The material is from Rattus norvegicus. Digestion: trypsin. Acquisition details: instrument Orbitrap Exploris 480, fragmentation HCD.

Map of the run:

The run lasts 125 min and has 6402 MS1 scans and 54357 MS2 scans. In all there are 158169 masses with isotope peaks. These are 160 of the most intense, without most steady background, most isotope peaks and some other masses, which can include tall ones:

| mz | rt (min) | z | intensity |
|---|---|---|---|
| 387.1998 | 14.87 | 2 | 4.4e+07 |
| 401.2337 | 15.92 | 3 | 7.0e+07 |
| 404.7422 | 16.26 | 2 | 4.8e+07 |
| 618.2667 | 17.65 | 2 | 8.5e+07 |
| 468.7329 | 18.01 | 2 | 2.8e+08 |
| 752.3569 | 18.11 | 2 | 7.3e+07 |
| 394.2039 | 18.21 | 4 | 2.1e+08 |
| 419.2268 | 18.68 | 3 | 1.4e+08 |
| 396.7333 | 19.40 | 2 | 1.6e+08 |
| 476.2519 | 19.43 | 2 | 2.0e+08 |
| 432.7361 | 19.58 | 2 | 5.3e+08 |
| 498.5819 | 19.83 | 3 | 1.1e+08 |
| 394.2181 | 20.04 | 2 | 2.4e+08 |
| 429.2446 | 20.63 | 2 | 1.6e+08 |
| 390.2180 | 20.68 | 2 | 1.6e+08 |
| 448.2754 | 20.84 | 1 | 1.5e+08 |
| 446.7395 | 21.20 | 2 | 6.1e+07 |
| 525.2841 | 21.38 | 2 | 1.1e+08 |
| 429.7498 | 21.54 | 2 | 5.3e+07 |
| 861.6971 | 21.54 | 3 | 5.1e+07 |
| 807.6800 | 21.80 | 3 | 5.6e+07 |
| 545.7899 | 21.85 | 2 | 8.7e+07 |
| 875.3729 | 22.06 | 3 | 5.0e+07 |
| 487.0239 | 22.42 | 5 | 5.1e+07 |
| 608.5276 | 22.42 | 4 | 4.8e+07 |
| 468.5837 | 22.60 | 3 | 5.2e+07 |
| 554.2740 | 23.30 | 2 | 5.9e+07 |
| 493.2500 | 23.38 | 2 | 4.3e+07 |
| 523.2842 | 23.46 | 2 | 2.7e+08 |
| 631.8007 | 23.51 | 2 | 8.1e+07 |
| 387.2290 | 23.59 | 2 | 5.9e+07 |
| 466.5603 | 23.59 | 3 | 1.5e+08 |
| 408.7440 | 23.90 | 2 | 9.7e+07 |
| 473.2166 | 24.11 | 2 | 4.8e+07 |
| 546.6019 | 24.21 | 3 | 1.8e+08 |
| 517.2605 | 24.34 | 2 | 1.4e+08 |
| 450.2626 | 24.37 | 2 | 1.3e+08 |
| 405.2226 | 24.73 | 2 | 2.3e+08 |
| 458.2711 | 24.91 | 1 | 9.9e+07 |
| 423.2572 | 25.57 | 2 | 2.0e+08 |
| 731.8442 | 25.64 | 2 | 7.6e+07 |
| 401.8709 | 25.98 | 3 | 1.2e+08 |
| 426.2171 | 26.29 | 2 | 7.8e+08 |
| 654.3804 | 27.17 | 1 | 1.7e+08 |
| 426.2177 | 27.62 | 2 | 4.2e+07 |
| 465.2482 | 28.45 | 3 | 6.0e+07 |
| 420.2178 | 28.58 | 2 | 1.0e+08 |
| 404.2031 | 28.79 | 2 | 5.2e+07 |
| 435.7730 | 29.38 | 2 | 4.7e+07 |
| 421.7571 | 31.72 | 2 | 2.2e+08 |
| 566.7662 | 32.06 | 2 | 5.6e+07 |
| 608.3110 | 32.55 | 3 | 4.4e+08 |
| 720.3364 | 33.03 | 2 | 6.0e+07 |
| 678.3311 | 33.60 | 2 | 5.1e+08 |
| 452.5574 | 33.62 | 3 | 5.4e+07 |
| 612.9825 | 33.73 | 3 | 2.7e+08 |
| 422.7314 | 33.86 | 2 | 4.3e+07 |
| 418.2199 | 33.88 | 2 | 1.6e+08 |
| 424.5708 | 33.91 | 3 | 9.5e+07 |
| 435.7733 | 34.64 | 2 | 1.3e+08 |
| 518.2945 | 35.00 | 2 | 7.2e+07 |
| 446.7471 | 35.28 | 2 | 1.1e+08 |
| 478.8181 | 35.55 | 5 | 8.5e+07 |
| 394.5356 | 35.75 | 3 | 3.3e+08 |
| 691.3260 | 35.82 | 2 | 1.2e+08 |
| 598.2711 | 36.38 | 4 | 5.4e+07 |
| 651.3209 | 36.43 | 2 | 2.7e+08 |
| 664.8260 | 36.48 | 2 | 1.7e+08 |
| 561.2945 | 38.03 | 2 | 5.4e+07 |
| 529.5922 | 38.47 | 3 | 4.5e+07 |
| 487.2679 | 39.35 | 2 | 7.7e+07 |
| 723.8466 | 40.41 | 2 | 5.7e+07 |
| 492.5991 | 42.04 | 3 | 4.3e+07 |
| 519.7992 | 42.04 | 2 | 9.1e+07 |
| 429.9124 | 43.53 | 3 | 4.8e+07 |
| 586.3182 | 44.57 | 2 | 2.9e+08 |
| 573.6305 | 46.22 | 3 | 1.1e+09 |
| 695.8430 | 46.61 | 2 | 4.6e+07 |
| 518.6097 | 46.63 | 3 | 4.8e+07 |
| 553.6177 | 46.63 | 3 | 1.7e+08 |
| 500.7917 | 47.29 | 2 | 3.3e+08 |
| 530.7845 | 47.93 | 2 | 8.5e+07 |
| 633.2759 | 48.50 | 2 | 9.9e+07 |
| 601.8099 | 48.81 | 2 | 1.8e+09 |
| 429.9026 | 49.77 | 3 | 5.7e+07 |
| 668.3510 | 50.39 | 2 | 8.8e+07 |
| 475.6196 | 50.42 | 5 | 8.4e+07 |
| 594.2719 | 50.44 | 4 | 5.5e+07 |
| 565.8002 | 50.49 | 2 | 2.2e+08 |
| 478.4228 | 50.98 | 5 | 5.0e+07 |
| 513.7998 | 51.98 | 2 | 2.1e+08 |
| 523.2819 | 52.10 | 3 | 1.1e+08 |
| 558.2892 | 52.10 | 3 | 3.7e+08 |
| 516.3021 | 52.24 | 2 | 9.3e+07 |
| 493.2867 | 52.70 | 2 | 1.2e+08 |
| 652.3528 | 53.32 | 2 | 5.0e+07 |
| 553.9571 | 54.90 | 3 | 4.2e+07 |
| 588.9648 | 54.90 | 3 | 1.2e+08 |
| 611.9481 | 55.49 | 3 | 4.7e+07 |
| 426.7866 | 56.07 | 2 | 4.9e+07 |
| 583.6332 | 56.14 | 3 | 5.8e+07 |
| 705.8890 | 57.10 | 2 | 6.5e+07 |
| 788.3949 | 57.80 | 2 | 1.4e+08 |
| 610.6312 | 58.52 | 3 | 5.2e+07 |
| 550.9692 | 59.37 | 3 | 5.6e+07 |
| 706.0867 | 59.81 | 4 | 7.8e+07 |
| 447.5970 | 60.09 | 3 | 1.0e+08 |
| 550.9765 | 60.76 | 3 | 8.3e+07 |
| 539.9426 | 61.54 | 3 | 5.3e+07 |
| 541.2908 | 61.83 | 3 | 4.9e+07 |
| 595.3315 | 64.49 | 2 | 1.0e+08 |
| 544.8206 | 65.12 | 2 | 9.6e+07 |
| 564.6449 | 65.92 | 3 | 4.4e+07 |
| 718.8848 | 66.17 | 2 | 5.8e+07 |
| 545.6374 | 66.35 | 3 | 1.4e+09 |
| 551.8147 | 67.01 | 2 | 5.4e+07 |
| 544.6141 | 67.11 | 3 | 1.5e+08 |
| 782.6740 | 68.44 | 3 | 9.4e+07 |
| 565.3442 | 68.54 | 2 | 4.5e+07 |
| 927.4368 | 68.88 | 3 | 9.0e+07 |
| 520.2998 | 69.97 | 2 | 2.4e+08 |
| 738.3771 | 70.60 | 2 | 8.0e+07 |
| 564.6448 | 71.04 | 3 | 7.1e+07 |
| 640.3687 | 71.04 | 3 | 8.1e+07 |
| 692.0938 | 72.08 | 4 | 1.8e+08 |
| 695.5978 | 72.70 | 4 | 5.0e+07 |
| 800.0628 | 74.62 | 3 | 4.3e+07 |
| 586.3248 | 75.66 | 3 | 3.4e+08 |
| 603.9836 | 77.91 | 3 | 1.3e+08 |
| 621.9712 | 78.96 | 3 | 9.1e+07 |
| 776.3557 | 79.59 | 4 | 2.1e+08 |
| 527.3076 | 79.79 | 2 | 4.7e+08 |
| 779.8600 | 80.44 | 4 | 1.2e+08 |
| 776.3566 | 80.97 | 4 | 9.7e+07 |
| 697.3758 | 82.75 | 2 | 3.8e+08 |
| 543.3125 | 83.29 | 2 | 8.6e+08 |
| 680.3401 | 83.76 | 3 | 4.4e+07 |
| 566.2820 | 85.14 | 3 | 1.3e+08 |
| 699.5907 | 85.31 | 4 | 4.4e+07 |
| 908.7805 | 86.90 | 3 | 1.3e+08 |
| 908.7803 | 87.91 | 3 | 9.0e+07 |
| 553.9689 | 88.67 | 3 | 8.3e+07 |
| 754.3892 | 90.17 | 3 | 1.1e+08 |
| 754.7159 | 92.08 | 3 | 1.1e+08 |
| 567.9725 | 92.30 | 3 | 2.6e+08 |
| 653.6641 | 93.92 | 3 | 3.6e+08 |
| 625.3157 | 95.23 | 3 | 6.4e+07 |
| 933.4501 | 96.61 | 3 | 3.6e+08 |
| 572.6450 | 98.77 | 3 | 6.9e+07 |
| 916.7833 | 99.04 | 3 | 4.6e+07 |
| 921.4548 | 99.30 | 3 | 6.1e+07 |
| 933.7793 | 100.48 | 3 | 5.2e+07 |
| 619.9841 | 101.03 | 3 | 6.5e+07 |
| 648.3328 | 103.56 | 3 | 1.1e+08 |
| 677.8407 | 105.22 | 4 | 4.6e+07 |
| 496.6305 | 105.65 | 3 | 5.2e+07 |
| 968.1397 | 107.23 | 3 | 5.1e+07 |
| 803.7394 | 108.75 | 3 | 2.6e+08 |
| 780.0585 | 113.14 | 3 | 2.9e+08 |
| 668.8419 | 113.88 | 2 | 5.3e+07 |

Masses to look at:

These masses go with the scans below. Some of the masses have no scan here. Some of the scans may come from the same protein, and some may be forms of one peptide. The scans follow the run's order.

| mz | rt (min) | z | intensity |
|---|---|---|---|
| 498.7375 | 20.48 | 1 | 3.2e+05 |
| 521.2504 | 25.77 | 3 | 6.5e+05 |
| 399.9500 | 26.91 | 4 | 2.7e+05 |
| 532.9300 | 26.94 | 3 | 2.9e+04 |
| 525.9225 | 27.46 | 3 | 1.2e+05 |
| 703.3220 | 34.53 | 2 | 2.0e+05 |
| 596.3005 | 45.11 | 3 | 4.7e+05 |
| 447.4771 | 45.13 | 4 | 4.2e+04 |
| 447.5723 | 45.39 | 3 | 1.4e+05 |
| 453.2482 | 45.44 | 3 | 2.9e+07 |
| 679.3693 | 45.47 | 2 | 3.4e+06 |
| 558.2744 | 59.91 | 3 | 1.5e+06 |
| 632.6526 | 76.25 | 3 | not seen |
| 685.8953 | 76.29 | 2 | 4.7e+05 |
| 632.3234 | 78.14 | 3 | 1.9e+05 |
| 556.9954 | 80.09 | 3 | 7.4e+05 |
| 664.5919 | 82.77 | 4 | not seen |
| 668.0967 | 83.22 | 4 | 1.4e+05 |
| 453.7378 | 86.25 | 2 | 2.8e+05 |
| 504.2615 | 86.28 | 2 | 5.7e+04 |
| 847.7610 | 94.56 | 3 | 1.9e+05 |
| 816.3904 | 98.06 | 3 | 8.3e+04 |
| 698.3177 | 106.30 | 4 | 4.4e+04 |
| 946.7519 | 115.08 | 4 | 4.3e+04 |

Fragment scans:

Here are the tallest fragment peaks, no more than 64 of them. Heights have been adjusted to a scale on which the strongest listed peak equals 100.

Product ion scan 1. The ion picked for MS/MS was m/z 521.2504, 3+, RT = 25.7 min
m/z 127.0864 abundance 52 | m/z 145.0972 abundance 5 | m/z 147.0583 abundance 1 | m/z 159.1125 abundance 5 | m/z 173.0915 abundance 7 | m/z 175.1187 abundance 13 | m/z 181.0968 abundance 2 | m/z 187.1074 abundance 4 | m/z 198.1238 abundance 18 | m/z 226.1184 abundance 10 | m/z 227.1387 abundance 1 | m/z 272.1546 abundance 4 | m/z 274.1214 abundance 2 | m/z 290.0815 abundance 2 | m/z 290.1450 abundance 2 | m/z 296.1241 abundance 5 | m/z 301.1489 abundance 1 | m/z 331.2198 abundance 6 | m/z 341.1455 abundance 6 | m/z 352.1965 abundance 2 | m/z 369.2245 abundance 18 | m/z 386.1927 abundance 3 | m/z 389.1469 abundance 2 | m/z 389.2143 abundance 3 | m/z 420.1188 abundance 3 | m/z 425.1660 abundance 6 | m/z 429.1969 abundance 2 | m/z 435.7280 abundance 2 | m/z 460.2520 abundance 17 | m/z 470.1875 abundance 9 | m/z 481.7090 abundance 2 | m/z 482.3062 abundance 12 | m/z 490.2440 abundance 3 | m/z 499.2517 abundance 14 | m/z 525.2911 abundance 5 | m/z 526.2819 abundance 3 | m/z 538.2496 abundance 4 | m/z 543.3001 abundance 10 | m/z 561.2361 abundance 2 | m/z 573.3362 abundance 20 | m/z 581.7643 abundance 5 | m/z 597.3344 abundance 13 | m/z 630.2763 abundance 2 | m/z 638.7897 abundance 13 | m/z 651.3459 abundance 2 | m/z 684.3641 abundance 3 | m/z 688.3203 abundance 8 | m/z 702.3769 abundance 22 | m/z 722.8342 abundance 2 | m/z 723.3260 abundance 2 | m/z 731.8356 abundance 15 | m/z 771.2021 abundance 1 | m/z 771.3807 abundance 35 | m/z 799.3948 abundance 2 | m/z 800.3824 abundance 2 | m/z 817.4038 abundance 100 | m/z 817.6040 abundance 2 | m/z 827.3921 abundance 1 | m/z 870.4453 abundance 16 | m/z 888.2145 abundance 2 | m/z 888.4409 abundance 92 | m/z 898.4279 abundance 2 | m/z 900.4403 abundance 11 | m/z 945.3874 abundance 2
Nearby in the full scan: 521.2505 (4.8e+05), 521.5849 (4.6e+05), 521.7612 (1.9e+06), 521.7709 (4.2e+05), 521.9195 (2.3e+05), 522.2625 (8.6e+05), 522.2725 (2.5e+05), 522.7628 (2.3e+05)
Likeliest peptide: VSVNSLC(+57.02)SGDPDRR
Confidence in the match: high
Source protein: Copine 4 (Cpne4, A0ABK0LVU1)
Ion assignments: 159.1125 -> a2+; 175.1187 -> y1+; 187.1074 -> b2+; 272.1546 -> y4++; 331.2198 -> y2+; 481.7090 -> y8++; 525.2911 -> y4-H2O+; 538.2496 -> y9++; 543.3001 -> y4+; 581.7643 -> y10++; 630.2763 -> y11-NH3++; 638.7897 -> y11++; 688.3203 -> y12++; 722.8342 -> y13-H2O++; 723.3260 -> y13-NH3++; 731.8356 -> y13++; 945.3874 -> y8-NH3+

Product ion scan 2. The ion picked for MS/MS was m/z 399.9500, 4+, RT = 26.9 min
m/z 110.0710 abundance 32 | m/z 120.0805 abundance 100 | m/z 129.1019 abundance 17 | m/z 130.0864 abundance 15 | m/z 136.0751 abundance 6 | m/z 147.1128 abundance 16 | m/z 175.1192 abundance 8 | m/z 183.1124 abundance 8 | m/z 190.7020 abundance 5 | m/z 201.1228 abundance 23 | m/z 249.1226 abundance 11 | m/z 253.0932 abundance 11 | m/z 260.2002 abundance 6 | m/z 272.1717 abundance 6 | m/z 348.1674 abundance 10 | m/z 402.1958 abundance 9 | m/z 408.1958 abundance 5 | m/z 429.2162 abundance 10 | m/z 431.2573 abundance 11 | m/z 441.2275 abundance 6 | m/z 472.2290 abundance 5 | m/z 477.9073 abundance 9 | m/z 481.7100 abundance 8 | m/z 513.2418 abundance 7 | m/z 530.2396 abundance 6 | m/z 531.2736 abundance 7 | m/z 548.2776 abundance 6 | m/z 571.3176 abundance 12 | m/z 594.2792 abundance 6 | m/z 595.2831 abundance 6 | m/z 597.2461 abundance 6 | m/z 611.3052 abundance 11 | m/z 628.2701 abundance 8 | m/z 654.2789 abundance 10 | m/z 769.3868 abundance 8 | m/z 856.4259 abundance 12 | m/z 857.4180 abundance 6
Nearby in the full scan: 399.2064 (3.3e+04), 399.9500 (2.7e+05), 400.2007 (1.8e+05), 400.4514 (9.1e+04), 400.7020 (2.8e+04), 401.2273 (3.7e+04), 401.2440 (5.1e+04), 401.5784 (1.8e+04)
Likeliest peptide: FEVHDISSNHNGLK
Confidence in the match: high
Source protein: Copine 4 (Cpne4, A0ABK0LVU1)
Ion assignments: 110.0710 -> imm H; 120.0805 -> imm F; 129.1019 -> y1-H2O+; 130.0864 -> y1-NH3+; 147.1128 -> y1+; 183.1124 -> int. IS-H2O; 201.1228 -> int. IS; 249.1226 -> a2+; 253.0932 -> int. HD; 260.2002 -> y2+; 402.1958 -> int. ISSN; 431.2573 -> y4+; 513.2418 -> b4+; 611.3052 -> y11++; 628.2701 -> b5+; 769.3868 -> y7+; 856.4259 -> y8+

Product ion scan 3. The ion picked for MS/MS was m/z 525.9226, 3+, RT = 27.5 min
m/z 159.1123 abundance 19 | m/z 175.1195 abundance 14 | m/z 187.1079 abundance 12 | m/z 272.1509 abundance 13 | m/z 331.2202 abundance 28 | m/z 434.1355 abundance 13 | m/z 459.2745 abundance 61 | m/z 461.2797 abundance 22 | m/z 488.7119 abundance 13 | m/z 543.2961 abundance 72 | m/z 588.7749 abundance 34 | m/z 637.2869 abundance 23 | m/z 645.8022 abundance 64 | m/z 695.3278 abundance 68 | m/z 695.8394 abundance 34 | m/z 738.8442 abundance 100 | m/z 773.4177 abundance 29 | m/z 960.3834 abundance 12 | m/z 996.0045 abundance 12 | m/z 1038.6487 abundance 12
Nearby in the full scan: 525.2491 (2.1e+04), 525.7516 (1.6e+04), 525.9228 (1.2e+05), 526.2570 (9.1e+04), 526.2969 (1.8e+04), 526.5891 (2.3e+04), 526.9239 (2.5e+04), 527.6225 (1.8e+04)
Likeliest peptide: no peptide assigned

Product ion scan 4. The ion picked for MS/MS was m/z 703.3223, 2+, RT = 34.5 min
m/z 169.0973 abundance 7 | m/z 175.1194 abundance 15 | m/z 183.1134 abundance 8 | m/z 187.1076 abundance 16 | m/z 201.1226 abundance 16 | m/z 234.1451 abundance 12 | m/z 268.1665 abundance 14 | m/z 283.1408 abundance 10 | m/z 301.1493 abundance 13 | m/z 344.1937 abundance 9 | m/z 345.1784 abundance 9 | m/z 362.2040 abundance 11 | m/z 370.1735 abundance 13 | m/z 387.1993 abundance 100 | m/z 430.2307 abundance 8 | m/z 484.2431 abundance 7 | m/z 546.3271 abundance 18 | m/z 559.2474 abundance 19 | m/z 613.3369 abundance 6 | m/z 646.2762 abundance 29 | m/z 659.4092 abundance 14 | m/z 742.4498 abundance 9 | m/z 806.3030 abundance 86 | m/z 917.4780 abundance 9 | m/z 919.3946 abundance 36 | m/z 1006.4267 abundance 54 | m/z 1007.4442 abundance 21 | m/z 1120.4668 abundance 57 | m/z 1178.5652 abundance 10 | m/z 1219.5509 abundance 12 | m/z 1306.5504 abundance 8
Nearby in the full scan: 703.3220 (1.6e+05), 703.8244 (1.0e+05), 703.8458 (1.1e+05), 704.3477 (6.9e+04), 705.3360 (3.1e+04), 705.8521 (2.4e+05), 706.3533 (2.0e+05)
Relative to scan 1, the neutral mass is about 156.10 Da lighter. Shared peaks include scan 1's b2+ and y1+. Shifted by that mass: scan 1's y4+ to 387.1993 (y3+ here).
Likeliest peptide: VSVNSLC(+57.02)SGDPDR
Confidence in the match: high
Source protein: Copine 4 (Cpne4, A0ABK0LVU1)
Ion assignments: 169.0973 -> b2-H2O+; 175.1194 -> y1+; 183.1134 -> int. SL-H2O; 187.1076 -> b2+; 201.1226 -> int. SL; 268.1665 -> b3-H2O+; 283.1408 -> int. SVN-H2O; 301.1493 -> int. SVN; 370.1735 -> y3-NH3+; 387.1993 -> y3+; 559.2474 -> y5+; 646.2762 -> y6+; 806.3030 -> y7+; 919.3946 -> y8+; 1006.4267 -> y9+; 1120.4668 -> y10+; 1219.5509 -> y11+
Further peaks fit a co-eluting peptide: EVDEQM(+15.99)LAIQSK (2+, m/z 703.84): 234.1451 -> y2+; 362.2040 -> y3+; 546.3271 -> y5+; 659.4092 -> y6+; 1178.5652 -> y10+

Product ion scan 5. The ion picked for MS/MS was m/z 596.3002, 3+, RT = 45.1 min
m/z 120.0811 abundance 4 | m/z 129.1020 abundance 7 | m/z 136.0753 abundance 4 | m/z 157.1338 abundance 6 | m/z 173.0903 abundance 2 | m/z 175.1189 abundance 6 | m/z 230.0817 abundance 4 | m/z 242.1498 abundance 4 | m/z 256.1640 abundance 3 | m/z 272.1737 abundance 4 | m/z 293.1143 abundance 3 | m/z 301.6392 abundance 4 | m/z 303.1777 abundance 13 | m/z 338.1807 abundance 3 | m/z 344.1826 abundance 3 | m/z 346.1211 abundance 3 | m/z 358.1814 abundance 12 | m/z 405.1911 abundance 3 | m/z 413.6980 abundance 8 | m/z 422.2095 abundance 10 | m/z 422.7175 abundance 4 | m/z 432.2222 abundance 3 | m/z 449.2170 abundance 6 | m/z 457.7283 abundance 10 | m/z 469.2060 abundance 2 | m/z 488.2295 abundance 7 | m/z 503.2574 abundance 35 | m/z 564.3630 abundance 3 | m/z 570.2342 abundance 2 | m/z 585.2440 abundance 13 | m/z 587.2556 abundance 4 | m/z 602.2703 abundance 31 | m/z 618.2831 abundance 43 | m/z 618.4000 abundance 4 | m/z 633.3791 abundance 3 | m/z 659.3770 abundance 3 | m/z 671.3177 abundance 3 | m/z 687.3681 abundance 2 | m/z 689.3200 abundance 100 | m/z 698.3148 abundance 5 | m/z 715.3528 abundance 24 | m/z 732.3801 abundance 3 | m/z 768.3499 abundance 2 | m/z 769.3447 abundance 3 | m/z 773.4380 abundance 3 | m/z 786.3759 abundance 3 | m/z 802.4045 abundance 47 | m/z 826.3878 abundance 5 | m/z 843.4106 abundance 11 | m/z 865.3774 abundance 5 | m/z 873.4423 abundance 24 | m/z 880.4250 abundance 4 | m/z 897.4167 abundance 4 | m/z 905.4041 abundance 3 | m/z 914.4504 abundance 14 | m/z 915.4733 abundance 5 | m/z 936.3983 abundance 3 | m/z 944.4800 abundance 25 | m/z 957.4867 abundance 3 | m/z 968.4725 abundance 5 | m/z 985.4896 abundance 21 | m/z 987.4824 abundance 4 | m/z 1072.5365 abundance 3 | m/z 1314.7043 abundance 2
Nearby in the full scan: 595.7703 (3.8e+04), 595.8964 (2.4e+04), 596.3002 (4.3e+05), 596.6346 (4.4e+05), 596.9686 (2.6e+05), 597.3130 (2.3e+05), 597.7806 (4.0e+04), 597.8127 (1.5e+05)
Likeliest peptide: KQC(+57.02)ANLQAAIADAEQR
Confidence in the match: high
Source protein: Keratin, type II cytoskeletal 6A (KRT6A, P02538, Homo sapiens) (or a close relative), a common contaminant
Ion assignments: 120.0811 -> b2-H2O++; 175.1189 -> y1+; 242.1498 -> int. LQ; 256.1640 -> int. AAI; 301.6392 -> b5++; 303.1777 -> y2+; 358.1814 -> b6++; 413.6980 -> b7-NH3++; 422.2095 -> b7++; 432.2222 -> y3+; 449.2170 -> b8-NH3++; 457.7283 -> b8++; 488.2295 -> b4+; 503.2574 -> y4+; 585.2440 -> b5-NH3+; 602.2703 -> b5+; 618.2831 -> y5+; 689.3200 -> y6+; 715.3528 -> b6+; 802.4045 -> y7+; 826.3878 -> b7-NH3+; 843.4106 -> b7+; 873.4423 -> y8+; 897.4167 -> b8-NH3+; 914.4504 -> b8+; 944.4800 -> y9+; 957.4867 -> a9+; 985.4896 -> b9+; 1072.5365 -> y10+

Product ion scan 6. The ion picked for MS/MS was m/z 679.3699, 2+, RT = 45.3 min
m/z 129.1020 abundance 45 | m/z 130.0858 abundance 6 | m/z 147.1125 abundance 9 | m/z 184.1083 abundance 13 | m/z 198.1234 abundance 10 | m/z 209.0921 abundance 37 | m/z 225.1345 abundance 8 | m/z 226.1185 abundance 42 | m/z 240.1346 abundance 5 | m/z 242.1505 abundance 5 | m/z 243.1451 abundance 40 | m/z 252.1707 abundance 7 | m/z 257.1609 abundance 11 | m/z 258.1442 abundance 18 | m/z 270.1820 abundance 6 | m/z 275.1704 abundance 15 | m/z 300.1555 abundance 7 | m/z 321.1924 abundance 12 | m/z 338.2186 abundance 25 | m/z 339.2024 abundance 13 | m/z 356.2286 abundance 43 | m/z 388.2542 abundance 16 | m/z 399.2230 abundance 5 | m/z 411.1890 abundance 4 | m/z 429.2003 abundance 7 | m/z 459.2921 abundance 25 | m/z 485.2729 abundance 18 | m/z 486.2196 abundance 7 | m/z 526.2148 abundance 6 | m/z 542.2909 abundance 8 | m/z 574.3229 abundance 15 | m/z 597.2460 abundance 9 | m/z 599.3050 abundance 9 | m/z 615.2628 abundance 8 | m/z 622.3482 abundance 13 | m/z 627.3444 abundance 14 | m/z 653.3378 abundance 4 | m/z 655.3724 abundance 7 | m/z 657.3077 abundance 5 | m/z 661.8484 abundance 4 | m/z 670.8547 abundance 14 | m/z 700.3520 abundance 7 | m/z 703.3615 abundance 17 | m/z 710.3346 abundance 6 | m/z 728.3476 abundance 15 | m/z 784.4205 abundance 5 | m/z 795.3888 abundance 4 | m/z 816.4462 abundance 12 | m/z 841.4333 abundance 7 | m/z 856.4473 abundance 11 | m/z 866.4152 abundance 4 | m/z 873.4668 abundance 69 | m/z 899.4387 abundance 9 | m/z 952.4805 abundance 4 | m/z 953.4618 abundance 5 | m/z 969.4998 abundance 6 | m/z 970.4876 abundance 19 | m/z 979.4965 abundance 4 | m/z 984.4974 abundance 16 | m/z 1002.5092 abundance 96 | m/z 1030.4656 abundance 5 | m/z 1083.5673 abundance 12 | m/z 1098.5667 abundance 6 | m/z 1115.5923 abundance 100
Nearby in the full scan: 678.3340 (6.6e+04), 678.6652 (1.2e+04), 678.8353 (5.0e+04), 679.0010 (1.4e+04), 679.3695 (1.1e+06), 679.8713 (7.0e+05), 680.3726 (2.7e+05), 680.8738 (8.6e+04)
Likeliest peptide: NKLEGLEDALQK
Confidence in the match: high
Source protein: Keratin, type II cytoskeletal 6A (KRT6A, P02538, Homo sapiens) (or a close relative), a common contaminant
Ion assignments: 129.1020 -> y1-H2O+; 130.0858 -> y1-NH3+; 147.1125 -> y1+; 225.1345 -> b2-H2O+; 226.1185 -> b2-NH3+; 242.1505 -> int. LQ; 243.1451 -> b2+; 257.1609 -> y2-H2O+; 258.1442 -> y2-NH3+; 275.1704 -> y2+; 300.1555 -> int. LEG; 338.2186 -> b3-H2O+; 339.2024 -> b3-NH3+; 356.2286 -> b3+; 388.2542 -> y3+; 429.2003 -> int. EGLE; 459.2921 -> y4+; 485.2729 -> b4+; 542.2909 -> b5+; 574.3229 -> y5+; 622.3482 -> y11++; 655.3724 -> b6+; 670.8547 -> p-NH3++; 703.3615 -> y6+; 784.4205 -> b7+; 816.4462 -> y7+; 856.4473 -> y8-NH3+; 873.4668 -> y8+; 899.4387 -> b8+; 952.4805 -> b9-H2O+; 953.4618 -> b9-NH3+; 970.4876 -> b9+; 984.4974 -> y9-H2O+; 1002.5092 -> y9+; 1083.5673 -> b10+; 1098.5667 -> y10-NH3+; 1115.5923 -> y10+

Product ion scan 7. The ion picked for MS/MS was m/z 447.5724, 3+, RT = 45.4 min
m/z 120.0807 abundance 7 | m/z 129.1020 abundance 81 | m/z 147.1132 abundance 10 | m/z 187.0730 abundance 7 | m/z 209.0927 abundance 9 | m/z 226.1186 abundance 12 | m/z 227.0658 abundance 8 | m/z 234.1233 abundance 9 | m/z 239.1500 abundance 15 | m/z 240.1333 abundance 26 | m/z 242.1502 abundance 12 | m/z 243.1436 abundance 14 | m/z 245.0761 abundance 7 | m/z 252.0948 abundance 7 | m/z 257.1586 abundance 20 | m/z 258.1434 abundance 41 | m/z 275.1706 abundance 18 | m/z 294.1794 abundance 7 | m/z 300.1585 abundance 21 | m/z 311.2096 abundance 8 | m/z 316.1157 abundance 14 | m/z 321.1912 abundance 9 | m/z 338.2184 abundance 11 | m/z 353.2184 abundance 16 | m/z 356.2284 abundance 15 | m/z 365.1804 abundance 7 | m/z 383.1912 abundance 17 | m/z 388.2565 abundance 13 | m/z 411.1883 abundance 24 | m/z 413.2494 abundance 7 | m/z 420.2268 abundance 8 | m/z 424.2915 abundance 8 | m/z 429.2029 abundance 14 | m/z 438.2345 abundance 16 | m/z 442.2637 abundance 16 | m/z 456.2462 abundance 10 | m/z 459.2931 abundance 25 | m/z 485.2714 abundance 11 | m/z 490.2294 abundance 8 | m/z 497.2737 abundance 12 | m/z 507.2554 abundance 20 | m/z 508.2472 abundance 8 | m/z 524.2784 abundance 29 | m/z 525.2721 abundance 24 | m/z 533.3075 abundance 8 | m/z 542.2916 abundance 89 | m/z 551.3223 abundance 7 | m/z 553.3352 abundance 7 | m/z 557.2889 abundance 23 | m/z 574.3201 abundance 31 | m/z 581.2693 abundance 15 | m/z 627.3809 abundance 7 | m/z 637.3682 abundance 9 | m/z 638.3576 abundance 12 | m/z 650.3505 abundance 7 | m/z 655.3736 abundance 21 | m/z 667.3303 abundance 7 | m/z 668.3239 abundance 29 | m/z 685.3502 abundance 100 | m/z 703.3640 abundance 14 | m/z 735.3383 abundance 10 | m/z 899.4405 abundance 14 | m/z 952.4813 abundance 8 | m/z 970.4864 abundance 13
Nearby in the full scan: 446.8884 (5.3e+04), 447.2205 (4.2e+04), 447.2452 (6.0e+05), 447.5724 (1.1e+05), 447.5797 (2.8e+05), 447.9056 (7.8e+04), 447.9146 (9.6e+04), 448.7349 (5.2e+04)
Likeliest peptide: no reliable match

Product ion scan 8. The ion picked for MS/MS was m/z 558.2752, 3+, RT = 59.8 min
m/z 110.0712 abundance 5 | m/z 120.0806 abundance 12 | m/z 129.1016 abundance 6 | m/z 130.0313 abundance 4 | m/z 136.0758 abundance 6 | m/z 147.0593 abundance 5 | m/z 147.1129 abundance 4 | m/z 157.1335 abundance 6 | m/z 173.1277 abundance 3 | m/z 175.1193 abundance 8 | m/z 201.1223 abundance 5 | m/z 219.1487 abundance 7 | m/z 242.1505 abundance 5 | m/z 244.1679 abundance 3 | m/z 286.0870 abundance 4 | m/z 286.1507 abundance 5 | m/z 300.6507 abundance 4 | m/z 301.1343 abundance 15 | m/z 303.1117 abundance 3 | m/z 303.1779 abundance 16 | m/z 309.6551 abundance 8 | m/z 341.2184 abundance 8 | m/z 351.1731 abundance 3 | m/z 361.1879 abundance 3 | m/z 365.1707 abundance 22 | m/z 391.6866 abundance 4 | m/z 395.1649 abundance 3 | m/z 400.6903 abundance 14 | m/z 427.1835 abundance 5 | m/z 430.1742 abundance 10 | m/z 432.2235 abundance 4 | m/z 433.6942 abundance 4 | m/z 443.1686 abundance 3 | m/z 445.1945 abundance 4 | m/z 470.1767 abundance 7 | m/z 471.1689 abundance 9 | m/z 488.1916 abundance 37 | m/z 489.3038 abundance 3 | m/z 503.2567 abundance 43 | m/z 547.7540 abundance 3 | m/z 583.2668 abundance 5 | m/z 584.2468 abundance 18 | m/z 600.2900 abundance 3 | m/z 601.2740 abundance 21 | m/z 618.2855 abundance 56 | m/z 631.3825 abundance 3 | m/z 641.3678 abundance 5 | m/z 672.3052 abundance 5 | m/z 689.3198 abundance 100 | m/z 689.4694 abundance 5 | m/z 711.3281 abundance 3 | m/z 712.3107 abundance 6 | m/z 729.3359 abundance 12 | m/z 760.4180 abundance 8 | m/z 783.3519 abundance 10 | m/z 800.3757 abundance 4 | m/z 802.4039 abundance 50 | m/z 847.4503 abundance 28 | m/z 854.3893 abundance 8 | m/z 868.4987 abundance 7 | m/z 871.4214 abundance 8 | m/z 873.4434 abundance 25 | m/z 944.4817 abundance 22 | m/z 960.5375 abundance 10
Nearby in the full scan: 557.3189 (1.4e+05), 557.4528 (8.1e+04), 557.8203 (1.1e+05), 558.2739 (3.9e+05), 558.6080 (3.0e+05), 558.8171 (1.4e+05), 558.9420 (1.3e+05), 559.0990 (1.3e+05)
Compared with scan 5, the neutral mass is about 114.08 Da lighter. Shared peaks include scan 5's y2+, y3+, y4+, y5+, y6+, y7+, y8+ and y9+. Shifted by that mass: scan 5's b5+ to 488.1916 (b4+ here), b6+ to 601.2740 (b5+ here), b7+ to 729.3359 (b6+ here), b8+ to 800.3757 (b7+ here), b9+ to 871.4214 (b8+ here).
Likeliest peptide: QC(+71.04)ANLQAAIADAEQR
Confidence in the match: medium
Source protein: Keratin, type II cytoskeletal 6A (KRT6A, P02538, Homo sapiens) (or a close relative), a common contaminant, if the peptide is right
Ion assignments: 175.1193 -> y1+; 242.1505 -> int. LQ; 286.0870 -> b2-NH3+; 286.1507 -> y2-NH3+; 301.1343 -> y5-NH3++; 303.1117 -> b2+; 303.1779 -> y2+; 432.2235 -> y3+; 470.1767 -> b4-H2O+; 471.1689 -> b4-NH3+; 488.1916 -> b4+; 503.2567 -> y4+; 583.2668 -> b5-H2O+; 584.2468 -> b5-NH3+; 601.2740 -> b5+; 618.2855 -> y5+; 672.3052 -> y6-NH3+; 689.3198 -> y6+; 711.3281 -> b6-H2O+; 712.3107 -> b6-NH3+; 729.3359 -> b6+; 783.3519 -> b7-NH3+; 800.3757 -> b7+; 802.4039 -> y7+; 854.3893 -> b8-NH3+; 871.4214 -> b8+; 873.4434 -> y8+; 944.4817 -> y9+

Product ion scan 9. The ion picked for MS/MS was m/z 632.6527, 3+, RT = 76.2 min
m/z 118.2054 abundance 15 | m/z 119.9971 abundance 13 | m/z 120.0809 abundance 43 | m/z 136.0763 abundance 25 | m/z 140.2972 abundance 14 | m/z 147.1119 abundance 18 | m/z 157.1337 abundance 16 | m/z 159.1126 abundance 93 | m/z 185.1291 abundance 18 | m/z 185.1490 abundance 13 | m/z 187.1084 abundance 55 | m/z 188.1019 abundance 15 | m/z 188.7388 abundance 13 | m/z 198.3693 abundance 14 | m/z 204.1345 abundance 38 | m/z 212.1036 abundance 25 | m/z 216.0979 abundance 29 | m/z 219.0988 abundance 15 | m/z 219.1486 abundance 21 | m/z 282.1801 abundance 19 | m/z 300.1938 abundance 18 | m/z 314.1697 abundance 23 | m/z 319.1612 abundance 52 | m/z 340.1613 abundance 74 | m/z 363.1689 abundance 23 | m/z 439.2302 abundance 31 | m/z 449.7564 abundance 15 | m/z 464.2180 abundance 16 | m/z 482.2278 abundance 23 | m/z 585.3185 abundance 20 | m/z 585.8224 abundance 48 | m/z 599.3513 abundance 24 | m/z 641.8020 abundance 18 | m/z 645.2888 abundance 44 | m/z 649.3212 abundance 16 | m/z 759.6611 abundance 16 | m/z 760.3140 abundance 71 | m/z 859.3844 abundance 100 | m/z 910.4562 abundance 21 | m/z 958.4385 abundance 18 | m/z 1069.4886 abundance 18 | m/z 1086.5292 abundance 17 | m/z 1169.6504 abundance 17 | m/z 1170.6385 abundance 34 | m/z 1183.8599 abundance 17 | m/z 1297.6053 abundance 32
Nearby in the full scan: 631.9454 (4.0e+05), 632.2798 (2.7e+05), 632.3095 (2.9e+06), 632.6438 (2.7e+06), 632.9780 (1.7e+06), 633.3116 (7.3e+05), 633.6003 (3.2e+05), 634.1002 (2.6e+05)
Likeliest peptide: SVLAEVPNQVVDYYN(+0.98)GK
Confidence in the match: high
Source protein: Copine 4 (Cpne4, A0ABK0LVU1)
Ion assignments: 136.0763 -> imm Y; 147.1119 -> y1+; 157.1337 -> int. LA-CO; 159.1126 -> a2+; 185.1291 -> int. LA; 187.1084 -> b2+; 204.1345 -> y2+; 212.1036 -> int. PN; 282.1801 -> b3-H2O+; 300.1938 -> b3+; 314.1697 -> int. LAE; 319.1612 -> y3+; 340.1613 -> int. PNQ; 439.2302 -> int. VPNQ; 464.2180 -> y4-H2O+; 482.2278 -> y4+; 645.2888 -> y5+; 760.3140 -> y6+; 859.3844 -> y7+; 958.4385 -> y8+; 1069.4886 -> y9-NH3+; 1297.6053 -> y11+

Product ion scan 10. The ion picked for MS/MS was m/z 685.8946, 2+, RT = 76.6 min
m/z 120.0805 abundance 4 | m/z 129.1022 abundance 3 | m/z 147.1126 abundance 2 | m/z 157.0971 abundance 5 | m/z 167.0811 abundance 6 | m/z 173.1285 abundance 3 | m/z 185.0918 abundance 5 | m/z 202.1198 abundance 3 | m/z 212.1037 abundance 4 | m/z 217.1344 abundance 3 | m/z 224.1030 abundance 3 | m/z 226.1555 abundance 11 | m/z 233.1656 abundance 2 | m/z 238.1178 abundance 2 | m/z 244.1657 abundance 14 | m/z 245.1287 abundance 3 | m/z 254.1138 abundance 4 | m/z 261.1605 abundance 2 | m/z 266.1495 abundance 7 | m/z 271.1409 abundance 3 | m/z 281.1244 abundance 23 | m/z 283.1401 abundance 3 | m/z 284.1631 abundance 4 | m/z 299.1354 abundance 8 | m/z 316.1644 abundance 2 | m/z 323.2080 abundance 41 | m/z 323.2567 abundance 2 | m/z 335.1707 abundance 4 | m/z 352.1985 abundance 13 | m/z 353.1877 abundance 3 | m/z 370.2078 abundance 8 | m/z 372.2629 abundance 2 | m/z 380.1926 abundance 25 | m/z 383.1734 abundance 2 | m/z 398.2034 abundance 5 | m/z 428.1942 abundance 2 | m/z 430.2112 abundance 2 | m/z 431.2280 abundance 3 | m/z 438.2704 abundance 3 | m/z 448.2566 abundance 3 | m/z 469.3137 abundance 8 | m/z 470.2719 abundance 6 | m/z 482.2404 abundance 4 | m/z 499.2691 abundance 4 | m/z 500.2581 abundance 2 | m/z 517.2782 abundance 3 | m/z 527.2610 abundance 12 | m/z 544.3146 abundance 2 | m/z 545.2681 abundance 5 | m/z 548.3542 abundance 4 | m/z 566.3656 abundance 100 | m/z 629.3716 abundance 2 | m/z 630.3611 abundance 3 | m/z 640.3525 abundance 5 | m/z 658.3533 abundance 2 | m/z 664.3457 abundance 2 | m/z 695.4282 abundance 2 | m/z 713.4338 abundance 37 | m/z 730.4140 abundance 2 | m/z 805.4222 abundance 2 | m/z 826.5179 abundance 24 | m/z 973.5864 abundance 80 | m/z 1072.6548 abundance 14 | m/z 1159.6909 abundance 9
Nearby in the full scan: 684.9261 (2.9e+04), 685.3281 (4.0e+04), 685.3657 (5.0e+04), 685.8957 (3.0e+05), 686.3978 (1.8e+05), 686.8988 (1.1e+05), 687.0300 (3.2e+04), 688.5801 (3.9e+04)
Likeliest peptide: GGPSVFIFPPKPK
Confidence in the match: high
Ion assignments: 120.0805 -> imm F; 129.1022 -> y1-H2O+; 147.1126 -> y1+; 157.0971 -> int. PS-CO; 167.0811 -> int. PS-H2O; 185.0918 -> int. PS; 212.1037 -> b3+; 217.1344 -> int. FP-CO; 226.1555 -> y2-H2O+; 233.1656 -> int. FI-CO; 244.1657 -> y2+; 245.1287 -> int. FP; 261.1605 -> int. FI; 271.1409 -> a4+; 281.1244 -> b4-H2O+; 299.1354 -> b4+; 323.2080 -> int. PPK; 370.2078 -> a5+; 372.2629 -> y3+; 380.1926 -> b5-H2O+; 398.2034 -> b5+; 431.2280 -> int. PSVF; 469.3137 -> y4+; 517.2782 -> a6+; 527.2610 -> b6-H2O+; 544.3146 -> int. PSVFI; 545.2681 -> b6+; 566.3656 -> y5+; 630.3611 -> a7+; 658.3533 -> b7+; 713.4338 -> y6+; 805.4222 -> b8+; 826.5179 -> y7+; 973.5864 -> y8+; 1072.6548 -> y9+; 1159.6909 -> y10+

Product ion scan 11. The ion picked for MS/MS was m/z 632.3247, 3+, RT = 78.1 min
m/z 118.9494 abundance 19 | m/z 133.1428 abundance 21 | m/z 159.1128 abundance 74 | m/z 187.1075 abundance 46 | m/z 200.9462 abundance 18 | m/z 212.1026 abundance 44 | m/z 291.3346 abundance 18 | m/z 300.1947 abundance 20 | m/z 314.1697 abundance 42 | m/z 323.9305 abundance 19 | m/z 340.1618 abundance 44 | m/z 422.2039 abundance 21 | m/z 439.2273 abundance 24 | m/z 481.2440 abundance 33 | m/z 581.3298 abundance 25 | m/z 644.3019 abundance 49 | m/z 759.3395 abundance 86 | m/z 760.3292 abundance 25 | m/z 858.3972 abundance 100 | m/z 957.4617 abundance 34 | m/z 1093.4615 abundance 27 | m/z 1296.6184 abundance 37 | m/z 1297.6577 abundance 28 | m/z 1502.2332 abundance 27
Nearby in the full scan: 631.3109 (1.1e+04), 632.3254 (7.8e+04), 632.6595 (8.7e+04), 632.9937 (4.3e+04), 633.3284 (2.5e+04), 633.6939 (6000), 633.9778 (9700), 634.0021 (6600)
Relative to scan 9, the neutral mass is about 0.98 Da lighter. Shared peaks include that scan's b2+ and b3+. Moved by the same mass: that scan's y4+ to 481.2440, y5+ to 644.3019, y6+ to 759.3395, y7+ to 858.3972, y8+ to 957.4617.
Likeliest peptide: SVLAEVPNQVVDYYNGK
Confidence in the match: high
Source protein: Copine 4 (Cpne4, A0ABK0LVU1)
Ion assignments: 159.1128 -> a2+; 187.1075 -> b2+; 212.1026 -> int. PN; 300.1947 -> b3+; 314.1697 -> int. LAE; 340.1618 -> int. PNQ; 439.2273 -> int. VPNQ; 481.2440 -> y4+; 581.3298 -> b6-H2O+; 644.3019 -> y5+; 759.3395 -> y6+; 858.3972 -> y7+; 957.4617 -> y8+; 1296.6184 -> y11+

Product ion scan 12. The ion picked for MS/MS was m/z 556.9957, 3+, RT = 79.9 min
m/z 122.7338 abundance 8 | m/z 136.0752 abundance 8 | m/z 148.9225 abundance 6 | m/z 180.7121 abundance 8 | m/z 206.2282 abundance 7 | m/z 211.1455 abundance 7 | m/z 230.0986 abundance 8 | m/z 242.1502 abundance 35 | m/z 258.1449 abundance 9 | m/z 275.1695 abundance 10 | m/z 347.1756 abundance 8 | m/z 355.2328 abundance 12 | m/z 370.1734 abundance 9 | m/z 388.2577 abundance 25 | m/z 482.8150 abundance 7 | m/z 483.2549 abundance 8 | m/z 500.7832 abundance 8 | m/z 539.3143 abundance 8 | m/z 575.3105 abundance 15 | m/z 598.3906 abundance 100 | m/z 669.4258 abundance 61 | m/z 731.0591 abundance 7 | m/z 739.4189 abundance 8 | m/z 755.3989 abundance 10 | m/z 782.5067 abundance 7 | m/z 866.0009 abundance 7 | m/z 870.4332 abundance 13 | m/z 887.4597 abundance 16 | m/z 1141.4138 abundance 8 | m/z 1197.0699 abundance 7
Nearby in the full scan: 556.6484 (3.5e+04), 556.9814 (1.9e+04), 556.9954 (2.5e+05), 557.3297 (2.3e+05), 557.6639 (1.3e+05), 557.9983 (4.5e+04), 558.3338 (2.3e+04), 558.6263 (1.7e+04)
Likeliest peptide: LQLYGPTNIAPIIQK
Confidence in the match: high
Source protein: Copine 4 (Cpne4, A0ABK0LVU1)
Ion assignments: 136.0752 -> imm Y; 211.1455 -> int. PI; 242.1502 -> b2+; 258.1449 -> y2-NH3+; 275.1695 -> y2+; 355.2328 -> b3+; 370.1734 -> int. GPTN; 388.2577 -> y3+; 539.3143 -> y10-NH3++; 575.3105 -> b5+; 598.3906 -> y5+; 669.4258 -> y6+; 755.3989 -> b7-H2O+; 782.5067 -> y7+; 870.4332 -> b8-NH3+; 887.4597 -> b8+

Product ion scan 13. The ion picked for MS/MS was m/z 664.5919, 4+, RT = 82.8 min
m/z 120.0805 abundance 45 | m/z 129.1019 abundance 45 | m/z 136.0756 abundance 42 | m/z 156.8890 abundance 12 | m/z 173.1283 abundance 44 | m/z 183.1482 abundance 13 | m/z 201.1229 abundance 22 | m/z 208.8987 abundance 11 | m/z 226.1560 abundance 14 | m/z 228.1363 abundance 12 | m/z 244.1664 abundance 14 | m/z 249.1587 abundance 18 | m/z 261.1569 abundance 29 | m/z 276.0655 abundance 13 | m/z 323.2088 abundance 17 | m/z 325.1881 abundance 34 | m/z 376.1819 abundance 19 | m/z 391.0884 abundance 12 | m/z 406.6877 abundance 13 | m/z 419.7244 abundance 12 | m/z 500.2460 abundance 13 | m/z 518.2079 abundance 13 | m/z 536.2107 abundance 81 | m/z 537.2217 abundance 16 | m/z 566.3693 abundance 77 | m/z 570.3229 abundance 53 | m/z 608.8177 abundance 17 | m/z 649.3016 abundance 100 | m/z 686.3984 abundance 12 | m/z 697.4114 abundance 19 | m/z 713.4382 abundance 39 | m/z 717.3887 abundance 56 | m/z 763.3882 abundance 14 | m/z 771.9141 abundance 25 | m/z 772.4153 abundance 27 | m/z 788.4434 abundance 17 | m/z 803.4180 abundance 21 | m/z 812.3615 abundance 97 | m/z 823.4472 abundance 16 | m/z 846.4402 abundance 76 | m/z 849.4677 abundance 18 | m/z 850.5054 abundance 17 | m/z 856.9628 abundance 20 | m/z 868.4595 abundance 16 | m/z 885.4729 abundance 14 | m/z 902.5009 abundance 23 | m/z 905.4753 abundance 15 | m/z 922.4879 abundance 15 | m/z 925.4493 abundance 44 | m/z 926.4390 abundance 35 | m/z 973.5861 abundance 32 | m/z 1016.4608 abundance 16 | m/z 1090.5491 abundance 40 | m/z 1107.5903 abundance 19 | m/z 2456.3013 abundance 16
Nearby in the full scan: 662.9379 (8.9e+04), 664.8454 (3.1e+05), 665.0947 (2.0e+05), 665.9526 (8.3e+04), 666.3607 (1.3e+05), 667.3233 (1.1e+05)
Likeliest peptide: KVNIDFEPFKPINTSLYLC(+57.02)DNK
Confidence in the match: high
Source protein: Eukaryotic peptide chain release factor subunit 1 (Etf1, Q5U2Q7)
Ion assignments: 120.0805 -> imm F; 129.1019 -> y1-H2O+; 136.0756 -> imm Y; 173.1283 -> int. SL-CO; 201.1229 -> int. SL; 226.1560 -> int. KP; 228.1363 -> int. NI; 261.1569 -> y2+; 276.0655 -> int. C(+57.02)D; 325.1881 -> b3-NH3+; 376.1819 -> y3+; 406.6877 -> y6++; 518.2079 -> y4-H2O+; 536.2107 -> y4+; 570.3229 -> b5+; 649.3016 -> y5+; 717.3887 -> b6+; 771.9141 -> b13++; 772.4153 -> b13++ iso1; 812.3615 -> y6+; 846.4402 -> b7+; 856.9628 -> b15-H2O++; 905.4753 -> y15++; 922.4879 -> b16++; 925.4493 -> y7+; 1090.5491 -> b9+

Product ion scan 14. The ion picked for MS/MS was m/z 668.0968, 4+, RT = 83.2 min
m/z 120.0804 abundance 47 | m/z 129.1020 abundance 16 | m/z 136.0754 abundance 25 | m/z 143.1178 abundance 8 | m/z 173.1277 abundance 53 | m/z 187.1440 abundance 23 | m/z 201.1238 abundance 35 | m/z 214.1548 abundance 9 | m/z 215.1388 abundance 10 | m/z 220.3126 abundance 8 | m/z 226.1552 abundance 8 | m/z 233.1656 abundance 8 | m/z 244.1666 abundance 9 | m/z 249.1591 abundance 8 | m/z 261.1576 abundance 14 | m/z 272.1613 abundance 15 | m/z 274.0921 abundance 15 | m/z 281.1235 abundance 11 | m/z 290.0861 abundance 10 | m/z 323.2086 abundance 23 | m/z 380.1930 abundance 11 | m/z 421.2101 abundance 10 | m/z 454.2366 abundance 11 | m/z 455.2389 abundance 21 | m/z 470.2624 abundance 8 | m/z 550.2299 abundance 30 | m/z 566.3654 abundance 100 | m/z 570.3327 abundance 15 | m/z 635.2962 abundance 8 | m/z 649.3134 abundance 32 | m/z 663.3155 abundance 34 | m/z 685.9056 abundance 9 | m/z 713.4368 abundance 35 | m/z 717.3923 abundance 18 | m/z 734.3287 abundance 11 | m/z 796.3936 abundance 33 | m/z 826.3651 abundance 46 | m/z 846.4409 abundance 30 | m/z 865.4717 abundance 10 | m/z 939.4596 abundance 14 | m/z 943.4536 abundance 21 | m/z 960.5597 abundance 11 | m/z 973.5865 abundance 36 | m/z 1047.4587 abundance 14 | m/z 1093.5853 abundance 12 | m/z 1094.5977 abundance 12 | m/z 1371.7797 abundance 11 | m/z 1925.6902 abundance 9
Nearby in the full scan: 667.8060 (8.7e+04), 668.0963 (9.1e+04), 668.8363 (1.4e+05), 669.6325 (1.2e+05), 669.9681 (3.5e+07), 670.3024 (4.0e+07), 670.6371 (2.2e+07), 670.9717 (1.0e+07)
Likeliest peptide: none found

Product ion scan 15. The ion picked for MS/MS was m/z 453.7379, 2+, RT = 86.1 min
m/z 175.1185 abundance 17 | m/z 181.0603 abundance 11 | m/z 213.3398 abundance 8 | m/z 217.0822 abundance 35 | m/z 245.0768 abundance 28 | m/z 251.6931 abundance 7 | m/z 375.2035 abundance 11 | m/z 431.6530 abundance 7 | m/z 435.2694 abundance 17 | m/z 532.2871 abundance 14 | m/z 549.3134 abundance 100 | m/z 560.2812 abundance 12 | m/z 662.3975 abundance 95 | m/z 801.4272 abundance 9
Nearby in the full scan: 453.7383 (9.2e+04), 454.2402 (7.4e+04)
Likeliest peptide: DEINFLR
Confidence in the match: high
Source protein: Keratin, type II cytoskeletal 6A (KRT6A, P02538, Homo sapiens) (or a close relative), a common contaminant
Ion assignments: 175.1185 -> y1+; 217.0822 -> a2+; 245.0768 -> b2+; 375.2035 -> int. INF; 435.2694 -> y3+; 532.2871 -> y4-NH3+; 549.3134 -> y4+; 662.3975 -> y5+

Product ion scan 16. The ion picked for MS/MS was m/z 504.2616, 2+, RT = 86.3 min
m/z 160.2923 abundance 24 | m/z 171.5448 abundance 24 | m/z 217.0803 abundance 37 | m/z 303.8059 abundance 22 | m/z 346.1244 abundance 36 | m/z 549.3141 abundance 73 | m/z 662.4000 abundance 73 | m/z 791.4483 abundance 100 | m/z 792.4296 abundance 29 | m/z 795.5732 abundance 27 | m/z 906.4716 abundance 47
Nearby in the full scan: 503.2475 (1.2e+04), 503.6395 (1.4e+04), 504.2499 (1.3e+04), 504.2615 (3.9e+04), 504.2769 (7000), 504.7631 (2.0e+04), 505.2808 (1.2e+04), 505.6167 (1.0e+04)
Compared with scan 15, this peptide measures about 101.05 Da heavier. The two peak together, so the shorter may have broken off the longer in the ion source. Recurring here: that scan's y4+ and y5+. Moved by the same mass: that scan's b2+ to 346.1244 (b3+ here).
Likeliest peptide: TDEINFLR
Confidence in the match: high
Source protein: Keratin, type II cytoskeletal 6A (KRT6A, P02538, Homo sapiens) (or a close relative), a common contaminant
Ion assignments: 217.0803 -> b2+; 346.1244 -> b3+; 549.3141 -> y4+; 662.4000 -> y5+; 791.4483 -> y6+; 906.4716 -> y7+

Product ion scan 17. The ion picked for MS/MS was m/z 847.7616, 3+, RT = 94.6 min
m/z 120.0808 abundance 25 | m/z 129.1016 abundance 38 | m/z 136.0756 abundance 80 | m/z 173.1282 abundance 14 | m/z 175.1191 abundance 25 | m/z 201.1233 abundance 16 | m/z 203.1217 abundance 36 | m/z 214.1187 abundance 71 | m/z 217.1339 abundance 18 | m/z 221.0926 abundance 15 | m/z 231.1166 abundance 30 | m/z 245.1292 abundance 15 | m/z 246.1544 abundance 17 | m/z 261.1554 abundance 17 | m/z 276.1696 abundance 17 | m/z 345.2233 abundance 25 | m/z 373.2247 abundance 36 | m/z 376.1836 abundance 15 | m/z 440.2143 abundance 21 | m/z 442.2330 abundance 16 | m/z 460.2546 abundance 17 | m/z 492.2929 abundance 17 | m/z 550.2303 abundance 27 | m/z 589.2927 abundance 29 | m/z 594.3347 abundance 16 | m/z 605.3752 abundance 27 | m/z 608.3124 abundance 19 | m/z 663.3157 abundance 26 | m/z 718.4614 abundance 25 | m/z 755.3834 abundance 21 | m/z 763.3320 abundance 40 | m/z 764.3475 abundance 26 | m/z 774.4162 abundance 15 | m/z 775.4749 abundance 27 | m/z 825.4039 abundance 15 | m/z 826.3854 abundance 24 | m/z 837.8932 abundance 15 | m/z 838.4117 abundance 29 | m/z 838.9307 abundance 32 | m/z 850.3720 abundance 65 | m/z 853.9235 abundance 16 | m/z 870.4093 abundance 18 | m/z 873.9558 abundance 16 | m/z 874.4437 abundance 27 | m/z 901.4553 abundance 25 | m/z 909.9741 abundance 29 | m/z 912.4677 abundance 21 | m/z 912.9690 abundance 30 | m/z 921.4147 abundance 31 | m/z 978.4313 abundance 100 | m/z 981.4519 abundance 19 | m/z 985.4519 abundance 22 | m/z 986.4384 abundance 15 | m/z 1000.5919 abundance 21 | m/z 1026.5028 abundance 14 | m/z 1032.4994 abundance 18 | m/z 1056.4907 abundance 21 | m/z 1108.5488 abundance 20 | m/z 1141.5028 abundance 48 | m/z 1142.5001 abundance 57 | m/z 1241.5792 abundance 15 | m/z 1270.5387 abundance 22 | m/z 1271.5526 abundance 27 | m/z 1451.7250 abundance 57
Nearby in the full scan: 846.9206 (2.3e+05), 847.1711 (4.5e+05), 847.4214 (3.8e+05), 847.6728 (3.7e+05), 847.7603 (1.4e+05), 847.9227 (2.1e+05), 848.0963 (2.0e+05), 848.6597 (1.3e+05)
Likeliest peptide: VNIDFEPFKPINTSLYLC(+71.04)DNK
Confidence in the match: fairly high
Source protein: Eukaryotic peptide chain release factor subunit 1 (Etf1, Q5U2Q7)
Ion assignments: 120.0808 -> imm F; 129.1016 -> y1-H2O+; 136.0756 -> imm Y; 214.1187 -> b2+; 261.1554 -> y2+; 373.2247 -> int. PFK; 376.1836 -> y3+; 442.2330 -> b4+; 550.2303 -> y4+; 589.2927 -> b5+; 663.3157 -> y5+; 826.3854 -> y6+; 912.4677 -> y15++; 912.9690 -> y15++ iso1; 1026.5028 -> y8+; 1241.5792 -> y10+; 1451.7250 -> y12+

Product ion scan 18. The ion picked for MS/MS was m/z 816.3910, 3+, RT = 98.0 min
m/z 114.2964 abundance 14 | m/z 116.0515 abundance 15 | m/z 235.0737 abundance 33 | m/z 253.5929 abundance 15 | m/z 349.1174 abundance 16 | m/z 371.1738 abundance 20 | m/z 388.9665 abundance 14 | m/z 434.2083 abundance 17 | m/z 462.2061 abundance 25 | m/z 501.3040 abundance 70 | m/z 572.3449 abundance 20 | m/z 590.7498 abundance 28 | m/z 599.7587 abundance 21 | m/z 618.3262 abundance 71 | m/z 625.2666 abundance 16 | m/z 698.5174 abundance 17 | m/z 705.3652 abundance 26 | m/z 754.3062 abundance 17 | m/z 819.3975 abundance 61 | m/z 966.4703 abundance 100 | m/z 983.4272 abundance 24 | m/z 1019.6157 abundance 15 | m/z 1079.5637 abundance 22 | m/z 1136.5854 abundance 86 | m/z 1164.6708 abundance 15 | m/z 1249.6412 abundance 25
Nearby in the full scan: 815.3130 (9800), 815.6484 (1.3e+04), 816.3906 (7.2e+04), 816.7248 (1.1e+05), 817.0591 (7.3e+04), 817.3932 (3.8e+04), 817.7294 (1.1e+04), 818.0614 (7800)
Likeliest peptide: M(+15.99)SNIYESAANTLGIFNSPC(+57.02)LTK
Confidence in the match: high
Source protein: Copine 4 (Cpne4, A0ABK0LVU1)
Ion assignments: 235.0737 -> b2+; 349.1174 -> b3+; 371.1738 -> int. PC(+57.02)L; 434.2083 -> a4+; 462.2061 -> b4+; 618.3262 -> y5+; 625.2666 -> b5+; 705.3652 -> y6+; 754.3062 -> b6+; 819.3975 -> y7+; 966.4703 -> y8+; 983.4272 -> b9+; 1079.5637 -> y9+; 1136.5854 -> y10+; 1249.6412 -> y11+

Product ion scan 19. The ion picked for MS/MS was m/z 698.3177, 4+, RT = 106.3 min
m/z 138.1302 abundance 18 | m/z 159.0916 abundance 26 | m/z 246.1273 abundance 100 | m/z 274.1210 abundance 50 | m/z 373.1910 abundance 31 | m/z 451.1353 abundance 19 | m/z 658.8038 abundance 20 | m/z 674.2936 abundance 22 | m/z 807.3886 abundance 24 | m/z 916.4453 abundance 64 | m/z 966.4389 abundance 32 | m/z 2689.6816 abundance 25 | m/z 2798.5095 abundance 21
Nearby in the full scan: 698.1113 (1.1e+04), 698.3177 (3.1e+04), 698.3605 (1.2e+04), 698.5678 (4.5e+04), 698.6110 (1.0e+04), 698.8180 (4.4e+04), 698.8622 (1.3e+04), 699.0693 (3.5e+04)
Likeliest peptide: C(+57.02)IVWDWDSN(+0.98)GKHDFIGEFTSTFK
Confidence in the match: fairly high
Source protein: Copine 4 (Cpne4, A0ABK0LVU1)
Ion assignments: 159.0916 -> imm W; 246.1273 -> a2+; 274.1210 -> b2+; 373.1910 -> b3+; 674.2936 -> b5+; 807.3886 -> y14++; 916.4453 -> y8+; 966.4389 -> b16++

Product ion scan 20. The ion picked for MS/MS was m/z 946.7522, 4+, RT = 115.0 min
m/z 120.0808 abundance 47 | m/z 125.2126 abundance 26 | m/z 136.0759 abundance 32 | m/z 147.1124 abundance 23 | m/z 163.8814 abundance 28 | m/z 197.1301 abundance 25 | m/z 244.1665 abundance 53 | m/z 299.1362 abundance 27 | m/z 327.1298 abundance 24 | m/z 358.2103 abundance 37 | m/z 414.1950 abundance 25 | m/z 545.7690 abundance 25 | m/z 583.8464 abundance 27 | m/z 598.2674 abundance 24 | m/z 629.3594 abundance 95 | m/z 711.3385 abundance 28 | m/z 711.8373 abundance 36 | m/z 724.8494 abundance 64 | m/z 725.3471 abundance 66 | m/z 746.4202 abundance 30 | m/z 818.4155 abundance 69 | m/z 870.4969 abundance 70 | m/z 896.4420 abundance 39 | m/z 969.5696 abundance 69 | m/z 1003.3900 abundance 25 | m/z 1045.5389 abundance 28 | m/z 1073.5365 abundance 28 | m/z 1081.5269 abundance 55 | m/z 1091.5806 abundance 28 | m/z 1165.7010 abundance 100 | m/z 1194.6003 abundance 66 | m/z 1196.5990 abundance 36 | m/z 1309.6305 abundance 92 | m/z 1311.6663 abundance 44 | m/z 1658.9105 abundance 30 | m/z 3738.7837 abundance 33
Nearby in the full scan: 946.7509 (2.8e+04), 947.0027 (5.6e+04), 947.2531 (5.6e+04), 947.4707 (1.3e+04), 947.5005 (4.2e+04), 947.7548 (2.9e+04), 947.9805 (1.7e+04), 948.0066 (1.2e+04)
Likeliest peptide: KPSPEELDQGIDPNSPLFQAILDNPVVQLGLTNPK
Confidence in the match: fairly high
Source protein: Ubiquitin-associated domain-containing protein 1 (Ubac1, Q5XIR9)
Ion assignments: 120.0808 -> imm F; 147.1124 -> y1+; 197.1301 -> int. PV; 244.1665 -> y2+; 299.1362 -> int. PNS; 327.1298 -> int. DPN; 358.2103 -> y3+; 629.3594 -> y6+; 870.4969 -> y8+; 896.4420 -> b8+; 969.5696 -> y9+; 1073.5365 -> b20-H2O++; 1081.5269 -> b10+; 1165.7010 -> y11+; 1194.6003 -> b11+; 1309.6305 -> b12+

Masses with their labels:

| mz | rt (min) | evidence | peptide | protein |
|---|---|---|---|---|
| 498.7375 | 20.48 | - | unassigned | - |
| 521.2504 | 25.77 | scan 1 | VSVNSLC(+57.02)SGDPDRR | Cpne4 |
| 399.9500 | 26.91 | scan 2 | FEVHDISSNHNGLK | Cpne4 |
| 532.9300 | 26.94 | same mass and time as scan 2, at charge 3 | FEVHDISSNHNGLK | Cpne4 |
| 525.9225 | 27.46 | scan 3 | unassigned | - |
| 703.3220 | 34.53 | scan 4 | VSVNSLC(+57.02)SGDPDR | Cpne4 |
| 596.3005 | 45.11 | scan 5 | KQC(+57.02)ANLQAAIADAEQR | KRT6A of Homo sapiens (or a close relative), a contaminant |
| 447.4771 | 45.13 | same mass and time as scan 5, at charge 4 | KQC(+57.02)ANLQAAIADAEQR | KRT6A of Homo sapiens (or a close relative), a contaminant |
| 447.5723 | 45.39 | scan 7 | unassigned | - |
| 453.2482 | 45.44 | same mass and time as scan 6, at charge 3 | NKLEGLEDALQK | KRT6A of Homo sapiens (or a close relative), a contaminant |
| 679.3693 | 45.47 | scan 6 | NKLEGLEDALQK | KRT6A of Homo sapiens (or a close relative), a contaminant |
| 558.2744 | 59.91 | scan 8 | QC(+71.04)ANLQAAIADAEQR (uncertain) | KRT6A of Homo sapiens (or a close relative), a contaminant, if the peptide is right |
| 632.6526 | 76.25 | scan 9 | SVLAEVPNQVVDYYN(+0.98)GK | Cpne4 |
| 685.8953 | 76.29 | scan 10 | GGPSVFIFPPKPK | - |
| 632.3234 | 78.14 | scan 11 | SVLAEVPNQVVDYYNGK | Cpne4 |
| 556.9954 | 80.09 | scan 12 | LQLYGPTNIAPIIQK | Cpne4 |
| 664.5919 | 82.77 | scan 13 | KVNIDFEPFKPINTSLYLC(+57.02)DNK | Etf1 |
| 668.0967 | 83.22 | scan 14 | unassigned | - |
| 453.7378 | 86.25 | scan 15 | DEINFLR | KRT6A of Homo sapiens (or a close relative), a contaminant |
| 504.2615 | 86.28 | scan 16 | TDEINFLR | KRT6A of Homo sapiens (or a close relative), a contaminant |
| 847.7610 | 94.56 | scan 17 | VNIDFEPFKPINTSLYLC(+71.04)DNK | Etf1 |
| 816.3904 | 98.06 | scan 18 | M(+15.99)SNIYESAANTLGIFNSPC(+57.02)LTK | Cpne4 |
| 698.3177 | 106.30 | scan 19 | C(+57.02)IVWDWDSN(+0.98)GKHDFIGEFTSTFK | Cpne4 |
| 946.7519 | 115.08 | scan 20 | KPSPEELDQGIDPNSPLFQAILDNPVVQLGLTNPK | Ubac1 |

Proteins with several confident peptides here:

- Scans 1, 2, 4, 9, 11, 12, 18 and 19: 7 peptides of Copine 4 (Cpne4, A0ABK0LVU1). These scans cover residues 22-43, 111-124, 230-243, 246-268, 423-437 and 540-556 of its 575 residues.
- Scans 5, 6, 15 and 16: 4 peptides of Keratin, type II cytoskeletal 6A (KRT6A, P02538, Homo sapiens), a common contaminant. These scans cover residues 292-299, 400-415 and 425-436 of its 564 residues. 2 of the peptides could also come from a close relative. Scan 8 may belong here too.
- Scans 13 and 17: 2 peptides of Eukaryotic peptide chain release factor subunit 1 (Etf1, Q5U2Q7). These scans cover residues 109-130 of its 437 residues.